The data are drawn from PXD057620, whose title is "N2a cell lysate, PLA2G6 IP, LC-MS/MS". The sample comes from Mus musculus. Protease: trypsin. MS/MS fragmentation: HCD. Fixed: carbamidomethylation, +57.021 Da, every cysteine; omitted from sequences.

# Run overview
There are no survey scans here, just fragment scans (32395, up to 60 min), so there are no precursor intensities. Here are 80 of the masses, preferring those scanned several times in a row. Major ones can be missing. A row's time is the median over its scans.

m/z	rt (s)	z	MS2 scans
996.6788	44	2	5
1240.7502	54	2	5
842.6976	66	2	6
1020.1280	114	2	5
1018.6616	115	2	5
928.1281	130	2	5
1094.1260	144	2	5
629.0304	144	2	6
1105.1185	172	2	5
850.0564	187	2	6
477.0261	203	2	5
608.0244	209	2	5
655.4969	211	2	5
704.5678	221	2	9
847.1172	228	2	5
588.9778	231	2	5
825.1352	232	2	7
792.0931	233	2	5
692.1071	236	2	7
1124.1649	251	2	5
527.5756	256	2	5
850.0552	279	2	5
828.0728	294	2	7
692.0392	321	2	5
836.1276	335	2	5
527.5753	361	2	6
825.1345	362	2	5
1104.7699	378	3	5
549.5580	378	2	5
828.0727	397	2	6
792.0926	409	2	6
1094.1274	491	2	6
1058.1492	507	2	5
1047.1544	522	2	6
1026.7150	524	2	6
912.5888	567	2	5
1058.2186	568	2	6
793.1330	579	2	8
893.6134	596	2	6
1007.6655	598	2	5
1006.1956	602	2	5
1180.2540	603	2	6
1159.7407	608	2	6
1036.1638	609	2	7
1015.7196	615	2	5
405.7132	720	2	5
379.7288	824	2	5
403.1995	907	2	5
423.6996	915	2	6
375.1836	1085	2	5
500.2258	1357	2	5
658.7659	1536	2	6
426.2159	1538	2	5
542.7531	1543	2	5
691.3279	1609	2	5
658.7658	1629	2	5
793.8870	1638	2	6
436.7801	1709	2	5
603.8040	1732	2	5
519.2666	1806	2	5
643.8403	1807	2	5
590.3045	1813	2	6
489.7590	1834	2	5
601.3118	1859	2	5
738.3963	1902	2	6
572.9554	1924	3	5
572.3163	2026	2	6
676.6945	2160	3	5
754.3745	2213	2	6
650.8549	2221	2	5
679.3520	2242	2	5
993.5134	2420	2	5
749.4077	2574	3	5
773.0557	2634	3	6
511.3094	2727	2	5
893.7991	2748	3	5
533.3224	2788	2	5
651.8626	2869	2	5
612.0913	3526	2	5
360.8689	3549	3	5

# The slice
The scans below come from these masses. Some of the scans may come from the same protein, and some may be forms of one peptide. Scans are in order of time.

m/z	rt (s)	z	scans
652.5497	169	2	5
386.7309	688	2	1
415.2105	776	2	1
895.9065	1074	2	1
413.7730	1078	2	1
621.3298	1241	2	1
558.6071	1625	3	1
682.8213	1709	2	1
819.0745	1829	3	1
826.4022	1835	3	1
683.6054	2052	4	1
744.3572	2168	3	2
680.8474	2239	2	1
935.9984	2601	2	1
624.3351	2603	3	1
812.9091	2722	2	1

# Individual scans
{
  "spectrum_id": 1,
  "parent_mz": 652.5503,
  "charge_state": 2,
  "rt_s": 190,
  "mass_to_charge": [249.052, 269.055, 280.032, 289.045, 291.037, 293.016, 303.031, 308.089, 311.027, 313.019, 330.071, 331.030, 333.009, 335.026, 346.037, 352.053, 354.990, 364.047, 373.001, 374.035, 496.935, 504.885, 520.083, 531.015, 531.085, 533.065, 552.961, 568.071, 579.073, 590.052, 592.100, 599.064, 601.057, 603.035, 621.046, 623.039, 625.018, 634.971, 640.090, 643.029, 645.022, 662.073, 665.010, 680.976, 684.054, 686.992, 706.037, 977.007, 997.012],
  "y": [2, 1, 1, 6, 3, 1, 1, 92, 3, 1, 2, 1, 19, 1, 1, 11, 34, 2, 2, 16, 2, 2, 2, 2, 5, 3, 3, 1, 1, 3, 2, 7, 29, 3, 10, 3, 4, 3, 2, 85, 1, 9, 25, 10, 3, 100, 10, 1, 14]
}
Proposed peptide: unknown

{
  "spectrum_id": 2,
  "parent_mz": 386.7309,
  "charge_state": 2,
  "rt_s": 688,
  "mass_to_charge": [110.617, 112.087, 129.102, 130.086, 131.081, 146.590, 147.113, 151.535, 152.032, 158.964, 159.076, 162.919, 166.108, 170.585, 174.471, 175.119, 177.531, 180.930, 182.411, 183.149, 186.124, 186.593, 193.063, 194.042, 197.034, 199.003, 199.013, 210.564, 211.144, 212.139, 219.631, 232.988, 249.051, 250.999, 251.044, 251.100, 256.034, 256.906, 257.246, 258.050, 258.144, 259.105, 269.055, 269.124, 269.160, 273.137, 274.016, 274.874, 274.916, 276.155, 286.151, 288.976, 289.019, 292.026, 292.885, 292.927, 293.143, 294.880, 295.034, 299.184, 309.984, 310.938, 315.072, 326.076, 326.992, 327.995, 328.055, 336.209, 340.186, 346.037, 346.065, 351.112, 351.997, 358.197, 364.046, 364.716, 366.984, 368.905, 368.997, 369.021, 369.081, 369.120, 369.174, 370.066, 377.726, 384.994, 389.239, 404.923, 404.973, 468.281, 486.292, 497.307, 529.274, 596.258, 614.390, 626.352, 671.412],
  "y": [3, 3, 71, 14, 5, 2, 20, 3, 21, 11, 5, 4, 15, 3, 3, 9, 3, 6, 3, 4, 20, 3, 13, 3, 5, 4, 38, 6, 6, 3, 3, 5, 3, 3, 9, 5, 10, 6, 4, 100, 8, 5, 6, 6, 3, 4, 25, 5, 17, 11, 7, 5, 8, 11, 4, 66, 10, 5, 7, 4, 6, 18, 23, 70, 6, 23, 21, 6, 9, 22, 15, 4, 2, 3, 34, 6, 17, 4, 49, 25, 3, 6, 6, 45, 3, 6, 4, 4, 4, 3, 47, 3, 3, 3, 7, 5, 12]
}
Proposed peptide: TGKPLEK [fairly high]
Marked peaks: y1-H2O = 129.102, y1-NH3 = 130.086, a2 = 131.081, y1 = 147.113, b2 = 159.076, y2-H2O = 258.144, b3-H2O = 269.160, y2 = 276.155, y5-NH3²⁺ = 299.184, y6²⁺ = 336.209, prec-H2O²⁺ = 377.726, y3 = 389.239, y4-H2O = 468.281, y4 = 486.292, b5 = 497.307, y5 = 614.390, b6 = 626.352, y6 = 671.412

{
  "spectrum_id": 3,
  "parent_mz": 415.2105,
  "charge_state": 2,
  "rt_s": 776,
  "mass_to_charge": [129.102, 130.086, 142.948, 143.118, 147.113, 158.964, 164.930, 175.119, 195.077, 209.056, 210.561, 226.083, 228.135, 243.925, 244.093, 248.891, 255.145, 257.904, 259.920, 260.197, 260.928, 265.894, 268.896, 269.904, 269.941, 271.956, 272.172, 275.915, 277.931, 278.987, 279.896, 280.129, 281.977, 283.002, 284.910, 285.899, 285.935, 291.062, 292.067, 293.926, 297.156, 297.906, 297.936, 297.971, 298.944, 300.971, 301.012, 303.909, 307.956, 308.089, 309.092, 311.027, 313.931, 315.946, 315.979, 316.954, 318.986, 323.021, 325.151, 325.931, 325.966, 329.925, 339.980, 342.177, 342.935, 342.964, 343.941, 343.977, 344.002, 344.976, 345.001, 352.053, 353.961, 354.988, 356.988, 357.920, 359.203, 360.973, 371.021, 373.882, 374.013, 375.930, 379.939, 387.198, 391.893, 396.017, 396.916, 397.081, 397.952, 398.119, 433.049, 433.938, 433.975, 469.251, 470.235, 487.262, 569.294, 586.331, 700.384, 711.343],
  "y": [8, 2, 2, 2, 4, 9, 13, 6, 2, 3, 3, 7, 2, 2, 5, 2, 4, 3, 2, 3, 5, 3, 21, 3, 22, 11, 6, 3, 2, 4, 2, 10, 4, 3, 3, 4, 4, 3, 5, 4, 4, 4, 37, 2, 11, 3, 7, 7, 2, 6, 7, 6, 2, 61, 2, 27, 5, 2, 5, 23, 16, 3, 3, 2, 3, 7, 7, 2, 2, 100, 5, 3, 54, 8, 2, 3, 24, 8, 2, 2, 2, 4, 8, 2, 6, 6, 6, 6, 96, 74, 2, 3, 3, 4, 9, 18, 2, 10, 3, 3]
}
Proposed peptide: ENVQSPR [fairly high]
Marked peaks: y1 = 175.119, b2-H2O = 226.083, b2 = 244.093, y2-NH3 = 255.145, y2 = 272.172, b3-H2O = 325.151, y3-NH3 = 342.177, y3 = 359.203, y4-H2O = 469.251, y4-NH3 = 470.235, y4 = 487.262, y5 = 586.331

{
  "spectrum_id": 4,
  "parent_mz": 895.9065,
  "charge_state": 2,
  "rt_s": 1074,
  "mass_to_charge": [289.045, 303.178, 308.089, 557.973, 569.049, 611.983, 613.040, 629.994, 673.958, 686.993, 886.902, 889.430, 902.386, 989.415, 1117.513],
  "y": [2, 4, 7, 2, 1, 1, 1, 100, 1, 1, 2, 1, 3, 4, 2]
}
Proposed peptide: ESQESLKSPEEEDQR [fairly high]
Marked peaks: y2 = 303.178, prec-H2O²⁺ = 886.902, b8 = 889.430, y7 = 902.386, y8 = 989.415, y9 = 1117.513

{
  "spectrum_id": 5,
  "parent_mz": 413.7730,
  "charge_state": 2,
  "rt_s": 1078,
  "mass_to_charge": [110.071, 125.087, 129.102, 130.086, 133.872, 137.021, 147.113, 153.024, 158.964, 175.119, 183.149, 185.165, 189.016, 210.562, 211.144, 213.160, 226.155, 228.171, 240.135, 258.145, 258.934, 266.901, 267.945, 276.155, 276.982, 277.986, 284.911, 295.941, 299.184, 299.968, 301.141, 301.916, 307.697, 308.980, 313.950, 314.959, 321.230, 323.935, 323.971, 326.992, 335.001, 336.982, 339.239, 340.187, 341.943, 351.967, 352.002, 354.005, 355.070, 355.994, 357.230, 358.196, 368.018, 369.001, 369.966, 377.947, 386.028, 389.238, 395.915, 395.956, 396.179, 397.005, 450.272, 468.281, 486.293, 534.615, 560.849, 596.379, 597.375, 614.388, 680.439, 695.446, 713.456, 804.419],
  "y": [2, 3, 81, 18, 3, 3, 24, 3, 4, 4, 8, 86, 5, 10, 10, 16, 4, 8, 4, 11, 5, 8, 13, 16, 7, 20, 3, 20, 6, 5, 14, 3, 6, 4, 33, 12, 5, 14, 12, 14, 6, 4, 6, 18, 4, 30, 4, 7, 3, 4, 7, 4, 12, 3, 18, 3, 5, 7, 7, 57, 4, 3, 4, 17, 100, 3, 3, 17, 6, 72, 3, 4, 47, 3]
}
Proposed peptide: IVKPLEK [high]
Marked peaks: y1-H2O = 129.102, y1-NH3 = 130.086, y1 = 147.113, a2 = 185.165, b4-NH3²⁺ = 211.144, b2 = 213.160, int. KP = 226.155, int. VK = 228.171, y2-H2O = 258.145, y2 = 276.155, y5-NH3²⁺ = 299.184, y5²⁺ = 307.697, int. KPL = 339.239, int. PLE = 340.187, y6²⁺ = 357.230, y3 = 389.238, y4-H2O = 468.281, y4 = 486.293, y5-H2O = 596.379, y5 = 614.388, b6 = 680.439, y6-H2O = 695.446, y6 = 713.456

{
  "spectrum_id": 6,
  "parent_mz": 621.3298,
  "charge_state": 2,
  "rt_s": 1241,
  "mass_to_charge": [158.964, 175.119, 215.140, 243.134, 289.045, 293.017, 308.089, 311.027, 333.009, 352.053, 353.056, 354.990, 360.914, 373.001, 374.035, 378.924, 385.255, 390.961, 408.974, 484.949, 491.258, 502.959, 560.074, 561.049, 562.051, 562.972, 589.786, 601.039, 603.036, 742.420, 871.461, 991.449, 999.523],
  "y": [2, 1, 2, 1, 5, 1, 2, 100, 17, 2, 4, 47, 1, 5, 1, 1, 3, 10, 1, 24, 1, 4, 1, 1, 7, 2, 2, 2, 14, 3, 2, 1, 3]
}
Proposed peptide: LEQETQQPLR [fairly high]
Marked peaks: y1 = 175.119, a2 = 215.140, b2 = 243.134, y3 = 385.255, y8-H2O²⁺ = 491.258, y6 = 742.420, y7 = 871.461, y8 = 999.523

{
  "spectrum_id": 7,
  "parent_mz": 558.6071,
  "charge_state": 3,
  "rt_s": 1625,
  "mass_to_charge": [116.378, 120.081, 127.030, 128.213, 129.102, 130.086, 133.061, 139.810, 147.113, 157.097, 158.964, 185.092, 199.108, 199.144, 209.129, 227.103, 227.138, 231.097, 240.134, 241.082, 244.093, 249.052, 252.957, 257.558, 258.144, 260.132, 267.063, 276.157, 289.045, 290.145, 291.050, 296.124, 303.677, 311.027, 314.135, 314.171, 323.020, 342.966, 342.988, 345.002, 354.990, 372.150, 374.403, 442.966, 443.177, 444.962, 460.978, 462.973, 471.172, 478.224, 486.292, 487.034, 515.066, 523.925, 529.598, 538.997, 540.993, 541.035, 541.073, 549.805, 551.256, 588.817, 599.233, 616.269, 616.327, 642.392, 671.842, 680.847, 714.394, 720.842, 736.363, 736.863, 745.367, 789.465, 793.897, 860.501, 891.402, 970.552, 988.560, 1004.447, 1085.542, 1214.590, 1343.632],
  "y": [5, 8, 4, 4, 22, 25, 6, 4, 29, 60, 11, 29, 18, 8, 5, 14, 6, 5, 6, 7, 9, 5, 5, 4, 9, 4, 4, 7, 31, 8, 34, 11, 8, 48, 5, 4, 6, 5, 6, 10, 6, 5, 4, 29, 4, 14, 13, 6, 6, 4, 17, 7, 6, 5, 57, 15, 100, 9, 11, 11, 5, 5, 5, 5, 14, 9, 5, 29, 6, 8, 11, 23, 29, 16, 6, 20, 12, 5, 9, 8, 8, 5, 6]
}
Proposed peptide: SPEEDQQAFRPLEK [high]
Marked peaks: F immonium = 120.081, y1-H2O = 129.102, y1-NH3 = 130.086, y1 = 147.113, a2 = 157.097, b2 = 185.092, y2-H2O = 258.144, y2 = 276.157, b3-H2O = 296.124, b3 = 314.135, int. DQQ = 372.150, b4 = 443.177, int. PEED = 471.172, y4 = 486.292, y13³⁺ = 529.598, y9-H2O²⁺ = 549.805, int. PEEDQ = 599.233, y10²⁺ = 616.327, y5 = 642.392, y11-H2O²⁺ = 671.842, y11²⁺ = 680.847, y12-H2O²⁺ = 736.363, y12-NH3²⁺ = 736.863, y12²⁺ = 745.367, y6 = 789.465, y13²⁺ = 793.897, y7 = 860.501, y8-H2O = 970.552, y8 = 988.560

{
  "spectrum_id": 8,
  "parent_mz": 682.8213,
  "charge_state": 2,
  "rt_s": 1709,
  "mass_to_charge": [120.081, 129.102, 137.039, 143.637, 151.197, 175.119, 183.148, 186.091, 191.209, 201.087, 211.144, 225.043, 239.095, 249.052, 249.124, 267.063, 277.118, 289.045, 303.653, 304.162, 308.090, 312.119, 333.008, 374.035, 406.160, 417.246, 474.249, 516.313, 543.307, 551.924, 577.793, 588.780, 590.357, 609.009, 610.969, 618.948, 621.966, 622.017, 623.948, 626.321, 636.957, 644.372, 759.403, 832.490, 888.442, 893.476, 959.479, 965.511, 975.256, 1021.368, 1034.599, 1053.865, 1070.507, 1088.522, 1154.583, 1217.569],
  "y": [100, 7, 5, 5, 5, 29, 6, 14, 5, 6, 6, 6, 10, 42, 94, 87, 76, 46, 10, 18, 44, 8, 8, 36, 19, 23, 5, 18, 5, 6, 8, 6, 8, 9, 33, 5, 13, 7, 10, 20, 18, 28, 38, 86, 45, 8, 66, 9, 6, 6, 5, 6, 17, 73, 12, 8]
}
Proposed peptide: FEEAEDQVLER [high]
Marked peaks: F immonium = 120.081, y1 = 175.119, int. EA = 201.087, a2 = 249.124, b2 = 277.118, y2 = 304.162, b3 = 406.160, y3 = 417.246, y4 = 516.313, y5 = 644.372, y6 = 759.403, y7 = 888.442, y8 = 959.479, y9-H2O = 1070.507, y9 = 1088.522, y10 = 1217.569

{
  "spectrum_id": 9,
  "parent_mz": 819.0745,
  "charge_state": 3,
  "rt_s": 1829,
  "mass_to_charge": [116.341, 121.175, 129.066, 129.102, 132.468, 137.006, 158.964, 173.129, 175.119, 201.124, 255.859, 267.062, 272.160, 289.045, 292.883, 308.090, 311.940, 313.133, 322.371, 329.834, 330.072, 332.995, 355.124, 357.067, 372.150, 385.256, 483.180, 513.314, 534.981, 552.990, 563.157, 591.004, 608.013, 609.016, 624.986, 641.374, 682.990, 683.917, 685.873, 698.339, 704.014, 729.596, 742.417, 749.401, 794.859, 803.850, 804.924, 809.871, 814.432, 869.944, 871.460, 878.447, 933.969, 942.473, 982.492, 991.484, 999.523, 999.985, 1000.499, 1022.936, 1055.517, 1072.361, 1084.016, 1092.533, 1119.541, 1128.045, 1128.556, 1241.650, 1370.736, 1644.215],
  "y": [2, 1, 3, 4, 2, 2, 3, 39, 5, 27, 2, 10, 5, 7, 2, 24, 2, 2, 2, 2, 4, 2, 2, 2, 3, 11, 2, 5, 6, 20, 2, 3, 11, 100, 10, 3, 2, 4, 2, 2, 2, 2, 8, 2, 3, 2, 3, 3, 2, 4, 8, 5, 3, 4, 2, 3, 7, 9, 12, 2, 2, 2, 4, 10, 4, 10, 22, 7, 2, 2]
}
Against scan 6, the neutral mass is about 1213.56 Da heavier. The peaks in common include that scan's y1, y3, y6, y7 and y8.
Proposed peptide: SLAGQDQEEQKLEQETQQPLR [high]
Marked peaks: int. AG = 129.066, a2 = 173.129, y1 = 175.119, b2 = 201.124, b3 = 272.160, int. QDQ = 372.150, y3 = 385.256, y4 = 513.314, y5 = 641.374, y6 = 742.417, y12²⁺ = 749.401, y13-H2O²⁺ = 804.924, y14-NH3²⁺ = 869.944, y7 = 871.460, y14²⁺ = 878.447, y15-NH3²⁺ = 933.969, y15²⁺ = 942.473, y8-NH3 = 982.492, y16-NH3²⁺ = 991.484, y8 = 999.523, y16²⁺ = 999.985, y17-NH3²⁺ = 1055.517, y18-NH3²⁺ = 1084.016, y18²⁺ = 1092.533, y19-NH3²⁺ = 1119.541, y19²⁺ = 1128.045, y9 = 1128.556, y10 = 1241.650

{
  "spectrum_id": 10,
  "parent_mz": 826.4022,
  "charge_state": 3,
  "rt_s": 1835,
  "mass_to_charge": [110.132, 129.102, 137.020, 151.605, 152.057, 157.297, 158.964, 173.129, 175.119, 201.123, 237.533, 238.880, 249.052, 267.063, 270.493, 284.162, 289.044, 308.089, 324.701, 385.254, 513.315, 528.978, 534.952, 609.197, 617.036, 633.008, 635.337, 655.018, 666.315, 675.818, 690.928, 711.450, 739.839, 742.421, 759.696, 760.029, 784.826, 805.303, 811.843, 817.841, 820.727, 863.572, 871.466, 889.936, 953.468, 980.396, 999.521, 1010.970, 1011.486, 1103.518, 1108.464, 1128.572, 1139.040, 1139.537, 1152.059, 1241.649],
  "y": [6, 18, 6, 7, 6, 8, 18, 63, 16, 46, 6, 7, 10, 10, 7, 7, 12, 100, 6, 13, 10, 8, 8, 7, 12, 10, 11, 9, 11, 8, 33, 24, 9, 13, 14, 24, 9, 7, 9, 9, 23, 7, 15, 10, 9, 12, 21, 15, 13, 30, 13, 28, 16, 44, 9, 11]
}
Against scan 9, this peptide measures about 21.98 Da heavier. Shared peaks include that scan's y1, y3, y4, y6, y7, y8, y9 and y10. Shifted by that mass, divided by the ion's charge: that scan's y15²⁺ to 953.468, y16²⁺ to 1010.970, y18²⁺ to 1103.518, y19²⁺ to 1139.040.
Proposed peptide: SLAGQDQEEQKLEQETQQPLR and a sodium ion in place of a proton (+21.982 Da), position not fixed by the fragments [fairly high]
Marked peaks: a2 = 173.129, y1 = 175.119, b2 = 201.123, y3 = 385.254, y4 = 513.315, b12-H2O²⁺ = 666.315, b13²⁺ = 739.839, y6 = 742.421, y19³⁺ = 759.696, y19³⁺ 13C = 760.029, prec-NH3³⁺ = 820.727, y7 = 871.466, y15²⁺ = 953.468, b9 = 980.396, y8 = 999.521, y16²⁺ = 1010.970, y18²⁺ = 1103.518, b10 = 1108.464, y9 = 1128.572, y19²⁺ = 1139.040, b20²⁺ = 1152.059, y10 = 1241.649

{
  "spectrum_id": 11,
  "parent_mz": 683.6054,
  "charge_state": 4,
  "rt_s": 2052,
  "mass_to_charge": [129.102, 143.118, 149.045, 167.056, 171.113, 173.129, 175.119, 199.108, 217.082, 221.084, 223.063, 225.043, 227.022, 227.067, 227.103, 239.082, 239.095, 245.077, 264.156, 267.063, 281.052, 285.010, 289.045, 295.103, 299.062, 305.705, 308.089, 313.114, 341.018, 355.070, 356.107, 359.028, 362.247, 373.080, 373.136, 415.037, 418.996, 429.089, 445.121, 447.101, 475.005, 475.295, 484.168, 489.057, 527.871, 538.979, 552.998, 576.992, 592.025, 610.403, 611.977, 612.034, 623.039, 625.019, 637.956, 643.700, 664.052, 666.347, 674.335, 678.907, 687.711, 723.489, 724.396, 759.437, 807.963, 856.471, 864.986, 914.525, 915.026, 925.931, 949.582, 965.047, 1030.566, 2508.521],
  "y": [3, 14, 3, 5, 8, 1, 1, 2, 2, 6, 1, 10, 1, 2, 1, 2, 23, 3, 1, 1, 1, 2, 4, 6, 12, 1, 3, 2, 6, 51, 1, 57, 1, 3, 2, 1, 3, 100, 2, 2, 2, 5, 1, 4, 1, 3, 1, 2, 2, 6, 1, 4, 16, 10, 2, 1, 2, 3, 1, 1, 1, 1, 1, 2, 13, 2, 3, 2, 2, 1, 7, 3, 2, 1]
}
Proposed peptide: AVEDEQMTVNPPEKVDPELPKPLR [fairly high]
Marked peaks: a2 = 143.118, b2 = 171.113, y1 = 175.119, y5²⁺ = 305.705, y6²⁺ = 362.247, y8²⁺ = 475.295, y14³⁺ = 538.979, y15³⁺ = 576.992, y5 = 610.403, y17³⁺ = 643.700, y6 = 723.489, y13²⁺ = 759.437, y14²⁺ = 807.963, y15-NH3²⁺ = 856.471, y15²⁺ = 864.986, y16²⁺ = 914.525, y16²⁺ 13C = 915.026, y8 = 949.582, y17²⁺ = 965.047, y18²⁺ = 1030.566

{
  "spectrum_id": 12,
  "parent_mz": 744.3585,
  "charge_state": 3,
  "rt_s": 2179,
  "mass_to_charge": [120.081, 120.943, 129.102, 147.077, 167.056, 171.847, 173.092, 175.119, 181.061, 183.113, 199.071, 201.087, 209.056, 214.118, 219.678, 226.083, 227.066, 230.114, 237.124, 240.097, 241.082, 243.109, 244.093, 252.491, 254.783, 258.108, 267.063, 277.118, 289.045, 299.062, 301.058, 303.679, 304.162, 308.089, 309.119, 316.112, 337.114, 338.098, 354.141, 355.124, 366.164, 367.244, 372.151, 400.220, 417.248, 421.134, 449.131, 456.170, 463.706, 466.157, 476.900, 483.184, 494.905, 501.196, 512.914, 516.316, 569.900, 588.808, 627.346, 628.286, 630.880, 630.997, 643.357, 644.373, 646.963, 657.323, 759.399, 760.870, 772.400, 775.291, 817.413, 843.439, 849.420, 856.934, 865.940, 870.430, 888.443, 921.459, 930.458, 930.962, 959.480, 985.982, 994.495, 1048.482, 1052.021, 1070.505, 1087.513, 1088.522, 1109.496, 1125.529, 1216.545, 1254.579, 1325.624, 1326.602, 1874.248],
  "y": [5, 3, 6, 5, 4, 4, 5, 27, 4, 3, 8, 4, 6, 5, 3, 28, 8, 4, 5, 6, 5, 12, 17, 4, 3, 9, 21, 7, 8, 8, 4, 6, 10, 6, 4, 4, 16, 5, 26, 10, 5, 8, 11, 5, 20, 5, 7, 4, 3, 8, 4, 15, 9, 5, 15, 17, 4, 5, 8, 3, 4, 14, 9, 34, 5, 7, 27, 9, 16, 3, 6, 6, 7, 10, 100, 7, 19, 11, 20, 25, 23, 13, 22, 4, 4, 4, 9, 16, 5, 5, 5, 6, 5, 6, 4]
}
Relative to scan 8, this peptide measures about 866.43 Da heavier. Recurring here: scan 8's y2, y3, y4, y5, y6, y7, y8 and y9.
Proposed peptide: ENQEPLRFEEAEDQVLER [high]
Marked peaks: F immonium = 120.081, int. EA-CO = 173.092, y1 = 175.119, int. EA = 201.087, b2-H2O = 226.083, b2-NH3 = 227.066, int. QE-CO = 230.114, int. QE-H2O = 240.097, int. NQ = 243.109, b2 = 244.093, int. QE = 258.108, int. FE = 277.118, y2 = 304.162, int. AED = 316.112, b3-H2O = 354.141, b3-NH3 = 355.124, int. PLR = 367.244, b3 = 372.151, y3-NH3 = 400.220, y3 = 417.248, b4-H2O = 483.184, b4 = 501.196, y4 = 516.316, y5-NH3 = 627.346, b10-NH3²⁺ = 628.286, int. PLRFE = 643.357, y5 = 644.373, y6 = 759.399, y12²⁺ = 760.870, int. PLRFEE = 772.400, y13²⁺ = 817.413, b7-H2O = 849.420, y14-H2O²⁺ = 856.934, y14²⁺ = 865.940, y7-H2O = 870.430, y7 = 888.443, y15-H2O²⁺ = 921.459, y15²⁺ = 930.458, y15²⁺ 13C = 930.962, y8 = 959.480, y16-NH3²⁺ = 985.982, y16²⁺ = 994.495, y9-H2O = 1070.505, y9 = 1088.522, b9-H2O = 1125.529, b10-H2O = 1254.579, b11-H2O = 1325.624, b11-NH3 = 1326.602

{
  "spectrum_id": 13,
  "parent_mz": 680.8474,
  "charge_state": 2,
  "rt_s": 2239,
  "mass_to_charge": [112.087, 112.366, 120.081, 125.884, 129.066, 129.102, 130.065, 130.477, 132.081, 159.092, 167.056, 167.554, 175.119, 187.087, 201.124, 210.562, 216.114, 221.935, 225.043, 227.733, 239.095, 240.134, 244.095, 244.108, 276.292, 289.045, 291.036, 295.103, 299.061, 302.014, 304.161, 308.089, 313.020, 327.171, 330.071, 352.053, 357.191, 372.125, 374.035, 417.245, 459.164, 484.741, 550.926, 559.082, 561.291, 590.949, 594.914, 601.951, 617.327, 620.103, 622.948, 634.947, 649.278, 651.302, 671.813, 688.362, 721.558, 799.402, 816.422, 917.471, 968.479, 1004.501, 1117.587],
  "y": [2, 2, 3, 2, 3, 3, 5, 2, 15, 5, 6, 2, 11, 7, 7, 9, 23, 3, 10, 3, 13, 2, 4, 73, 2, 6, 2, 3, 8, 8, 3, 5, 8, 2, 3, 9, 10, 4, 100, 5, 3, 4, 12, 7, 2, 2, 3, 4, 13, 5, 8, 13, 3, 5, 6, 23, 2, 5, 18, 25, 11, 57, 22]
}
Proposed peptide: GWLSTQAAELER [high]
Marked peaks: R-NH3 immonium = 112.087, W immonium = 159.092, y1 = 175.119, int. LS = 201.124, a2 = 216.114, b2 = 244.108, y2 = 304.161, b3 = 357.191, y3 = 417.245, y5 = 617.327, y6 = 688.362, y7-NH3 = 799.402, y7 = 816.422, y8 = 917.471, y9 = 1004.501, y10 = 1117.587

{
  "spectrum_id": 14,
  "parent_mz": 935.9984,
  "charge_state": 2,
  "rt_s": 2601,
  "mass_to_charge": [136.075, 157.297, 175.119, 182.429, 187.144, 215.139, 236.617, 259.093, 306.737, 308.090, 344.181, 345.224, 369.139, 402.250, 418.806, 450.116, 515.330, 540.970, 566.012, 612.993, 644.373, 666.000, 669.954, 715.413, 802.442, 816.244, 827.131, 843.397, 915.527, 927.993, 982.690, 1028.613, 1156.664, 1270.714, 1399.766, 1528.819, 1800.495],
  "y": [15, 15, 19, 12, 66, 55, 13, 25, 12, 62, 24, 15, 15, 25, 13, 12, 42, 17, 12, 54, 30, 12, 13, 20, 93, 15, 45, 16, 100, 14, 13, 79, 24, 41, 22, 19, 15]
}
Proposed peptide: TLEEQNQLLSAELGGLR [high]
Marked peaks: y1 = 175.119, a2 = 187.144, b2 = 215.139, int. EE = 259.093, b3 = 344.181, y3 = 345.224, y4 = 402.250, y5 = 515.330, y6 = 644.373, y7 = 715.413, y8 = 802.442, y9 = 915.527, y10 = 1028.613, y11 = 1156.664, y12 = 1270.714

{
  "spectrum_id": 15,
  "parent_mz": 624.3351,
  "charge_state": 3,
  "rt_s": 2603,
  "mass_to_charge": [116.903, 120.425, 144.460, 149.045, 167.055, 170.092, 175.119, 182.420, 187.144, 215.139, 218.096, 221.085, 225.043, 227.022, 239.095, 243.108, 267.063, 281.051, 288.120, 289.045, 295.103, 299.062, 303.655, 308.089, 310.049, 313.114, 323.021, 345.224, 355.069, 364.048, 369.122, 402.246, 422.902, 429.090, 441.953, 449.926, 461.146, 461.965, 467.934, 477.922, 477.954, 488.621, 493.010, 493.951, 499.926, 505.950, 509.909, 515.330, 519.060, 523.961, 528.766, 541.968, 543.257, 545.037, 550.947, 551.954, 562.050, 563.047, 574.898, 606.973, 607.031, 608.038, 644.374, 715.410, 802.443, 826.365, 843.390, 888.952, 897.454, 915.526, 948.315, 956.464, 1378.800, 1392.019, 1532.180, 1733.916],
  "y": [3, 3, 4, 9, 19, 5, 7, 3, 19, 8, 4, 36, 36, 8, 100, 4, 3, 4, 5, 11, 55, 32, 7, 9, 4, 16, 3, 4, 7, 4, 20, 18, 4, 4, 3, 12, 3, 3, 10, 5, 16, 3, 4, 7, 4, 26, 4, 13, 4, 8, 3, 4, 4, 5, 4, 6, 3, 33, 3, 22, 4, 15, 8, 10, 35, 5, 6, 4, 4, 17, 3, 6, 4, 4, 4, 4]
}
Same neutral mass as scan 14, at another charge and at about the same time. Recurring here: that scan's y1, y3, y4, y5, y6, y7, y8 and y9.
Proposed peptide: TLEEQNQLLSAELGGLR [high]
Marked peaks: y1 = 175.119, a2 = 187.144, b2 = 215.139, y3 = 345.224, y4 = 402.246, y5 = 515.330, y6 = 644.374, y7 = 715.410, y8 = 802.443, b7-NH3 = 826.365, b7 = 843.390, y9 = 915.526, b8 = 956.464

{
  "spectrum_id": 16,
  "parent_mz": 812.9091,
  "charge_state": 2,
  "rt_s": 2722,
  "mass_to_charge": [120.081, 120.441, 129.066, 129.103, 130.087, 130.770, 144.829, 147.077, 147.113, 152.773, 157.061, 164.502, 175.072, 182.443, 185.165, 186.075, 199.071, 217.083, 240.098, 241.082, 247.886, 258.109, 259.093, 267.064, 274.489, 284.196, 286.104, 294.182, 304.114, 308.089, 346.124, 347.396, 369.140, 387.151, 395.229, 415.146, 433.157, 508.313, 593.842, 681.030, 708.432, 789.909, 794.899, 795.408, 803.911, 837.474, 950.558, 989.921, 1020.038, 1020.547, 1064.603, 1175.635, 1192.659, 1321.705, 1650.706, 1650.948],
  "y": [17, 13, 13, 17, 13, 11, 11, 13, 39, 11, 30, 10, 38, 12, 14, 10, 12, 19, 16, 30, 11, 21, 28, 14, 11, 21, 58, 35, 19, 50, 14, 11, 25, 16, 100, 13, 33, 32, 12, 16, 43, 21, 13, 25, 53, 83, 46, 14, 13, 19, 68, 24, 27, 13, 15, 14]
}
Proposed peptide: SSEEQNLESLITFK [high]
Marked peaks: F immonium = 120.081, y1-H2O = 129.103, y1-NH3 = 130.087, a2 = 147.077, y1 = 147.113, b2-H2O = 157.061, b2 = 175.072, int. SE-H2O = 199.071, int. SE = 217.083, int. EQ-H2O = 240.098, int. EE-H2O = 241.082, int. EQ = 258.109, int. EE = 259.093, b3-H2O = 286.104, y2 = 294.182, b3 = 304.114, int. SEE = 346.124, int. EEQ-H2O = 369.140, int. EEQ = 387.151, y3 = 395.229, b4-H2O = 415.146, b4 = 433.157, y4 = 508.313, y6 = 708.432, prec-H2O²⁺ = 803.911, y7 = 837.474, y8 = 950.558, y9 = 1064.603, y10-NH3 = 1175.635, y10 = 1192.659, y11 = 1321.705

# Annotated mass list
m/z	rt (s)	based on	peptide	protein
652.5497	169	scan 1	unknown	-
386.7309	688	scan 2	TGKPLEK	Nes (or a close relative)
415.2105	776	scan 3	ENVQSPR	Nes
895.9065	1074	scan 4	ESQESLKSPEEEDQR	Nes
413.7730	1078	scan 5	IVKPLEK	Nes
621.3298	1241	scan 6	LEQETQQPLR	Nes
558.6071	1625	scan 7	SPEEDQQAFRPLEK	Nes
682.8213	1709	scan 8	FEEAEDQVLER	Nes
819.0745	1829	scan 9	SLAGQDQEEQKLEQETQQPLR	Nes
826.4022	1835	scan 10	SLAGQDQEEQKLEQETQQPLR with a sodium ion in place of a proton (+21.982 Da); the site is not settled	Nes
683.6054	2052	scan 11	AVEDEQMTVNPPEKVDPELPKPLR	Nes
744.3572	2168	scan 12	ENQEPLRFEEAEDQVLER	Nes
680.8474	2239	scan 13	GWLSTQAAELER	Nes
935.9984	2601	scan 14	TLEEQNQLLSAELGGLR	Nes
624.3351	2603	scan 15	TLEEQNQLLSAELGGLR	Nes
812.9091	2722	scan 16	SSEEQNLESLITFK	Nes

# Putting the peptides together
- Scans 2, 3, 4, 5, 6, 7, 8, 9, 10, 11, 12, 13, 14, 15 and 16: 13 peptides of Nestin (Nes, Q6P5H2). These scans cover residues 28-44, 124-135, 644-657, 688-719, 812-833, 872-878, 890-896 and 1032-1076 of its 1864 residues. 1 of the peptides could also come from a close relative.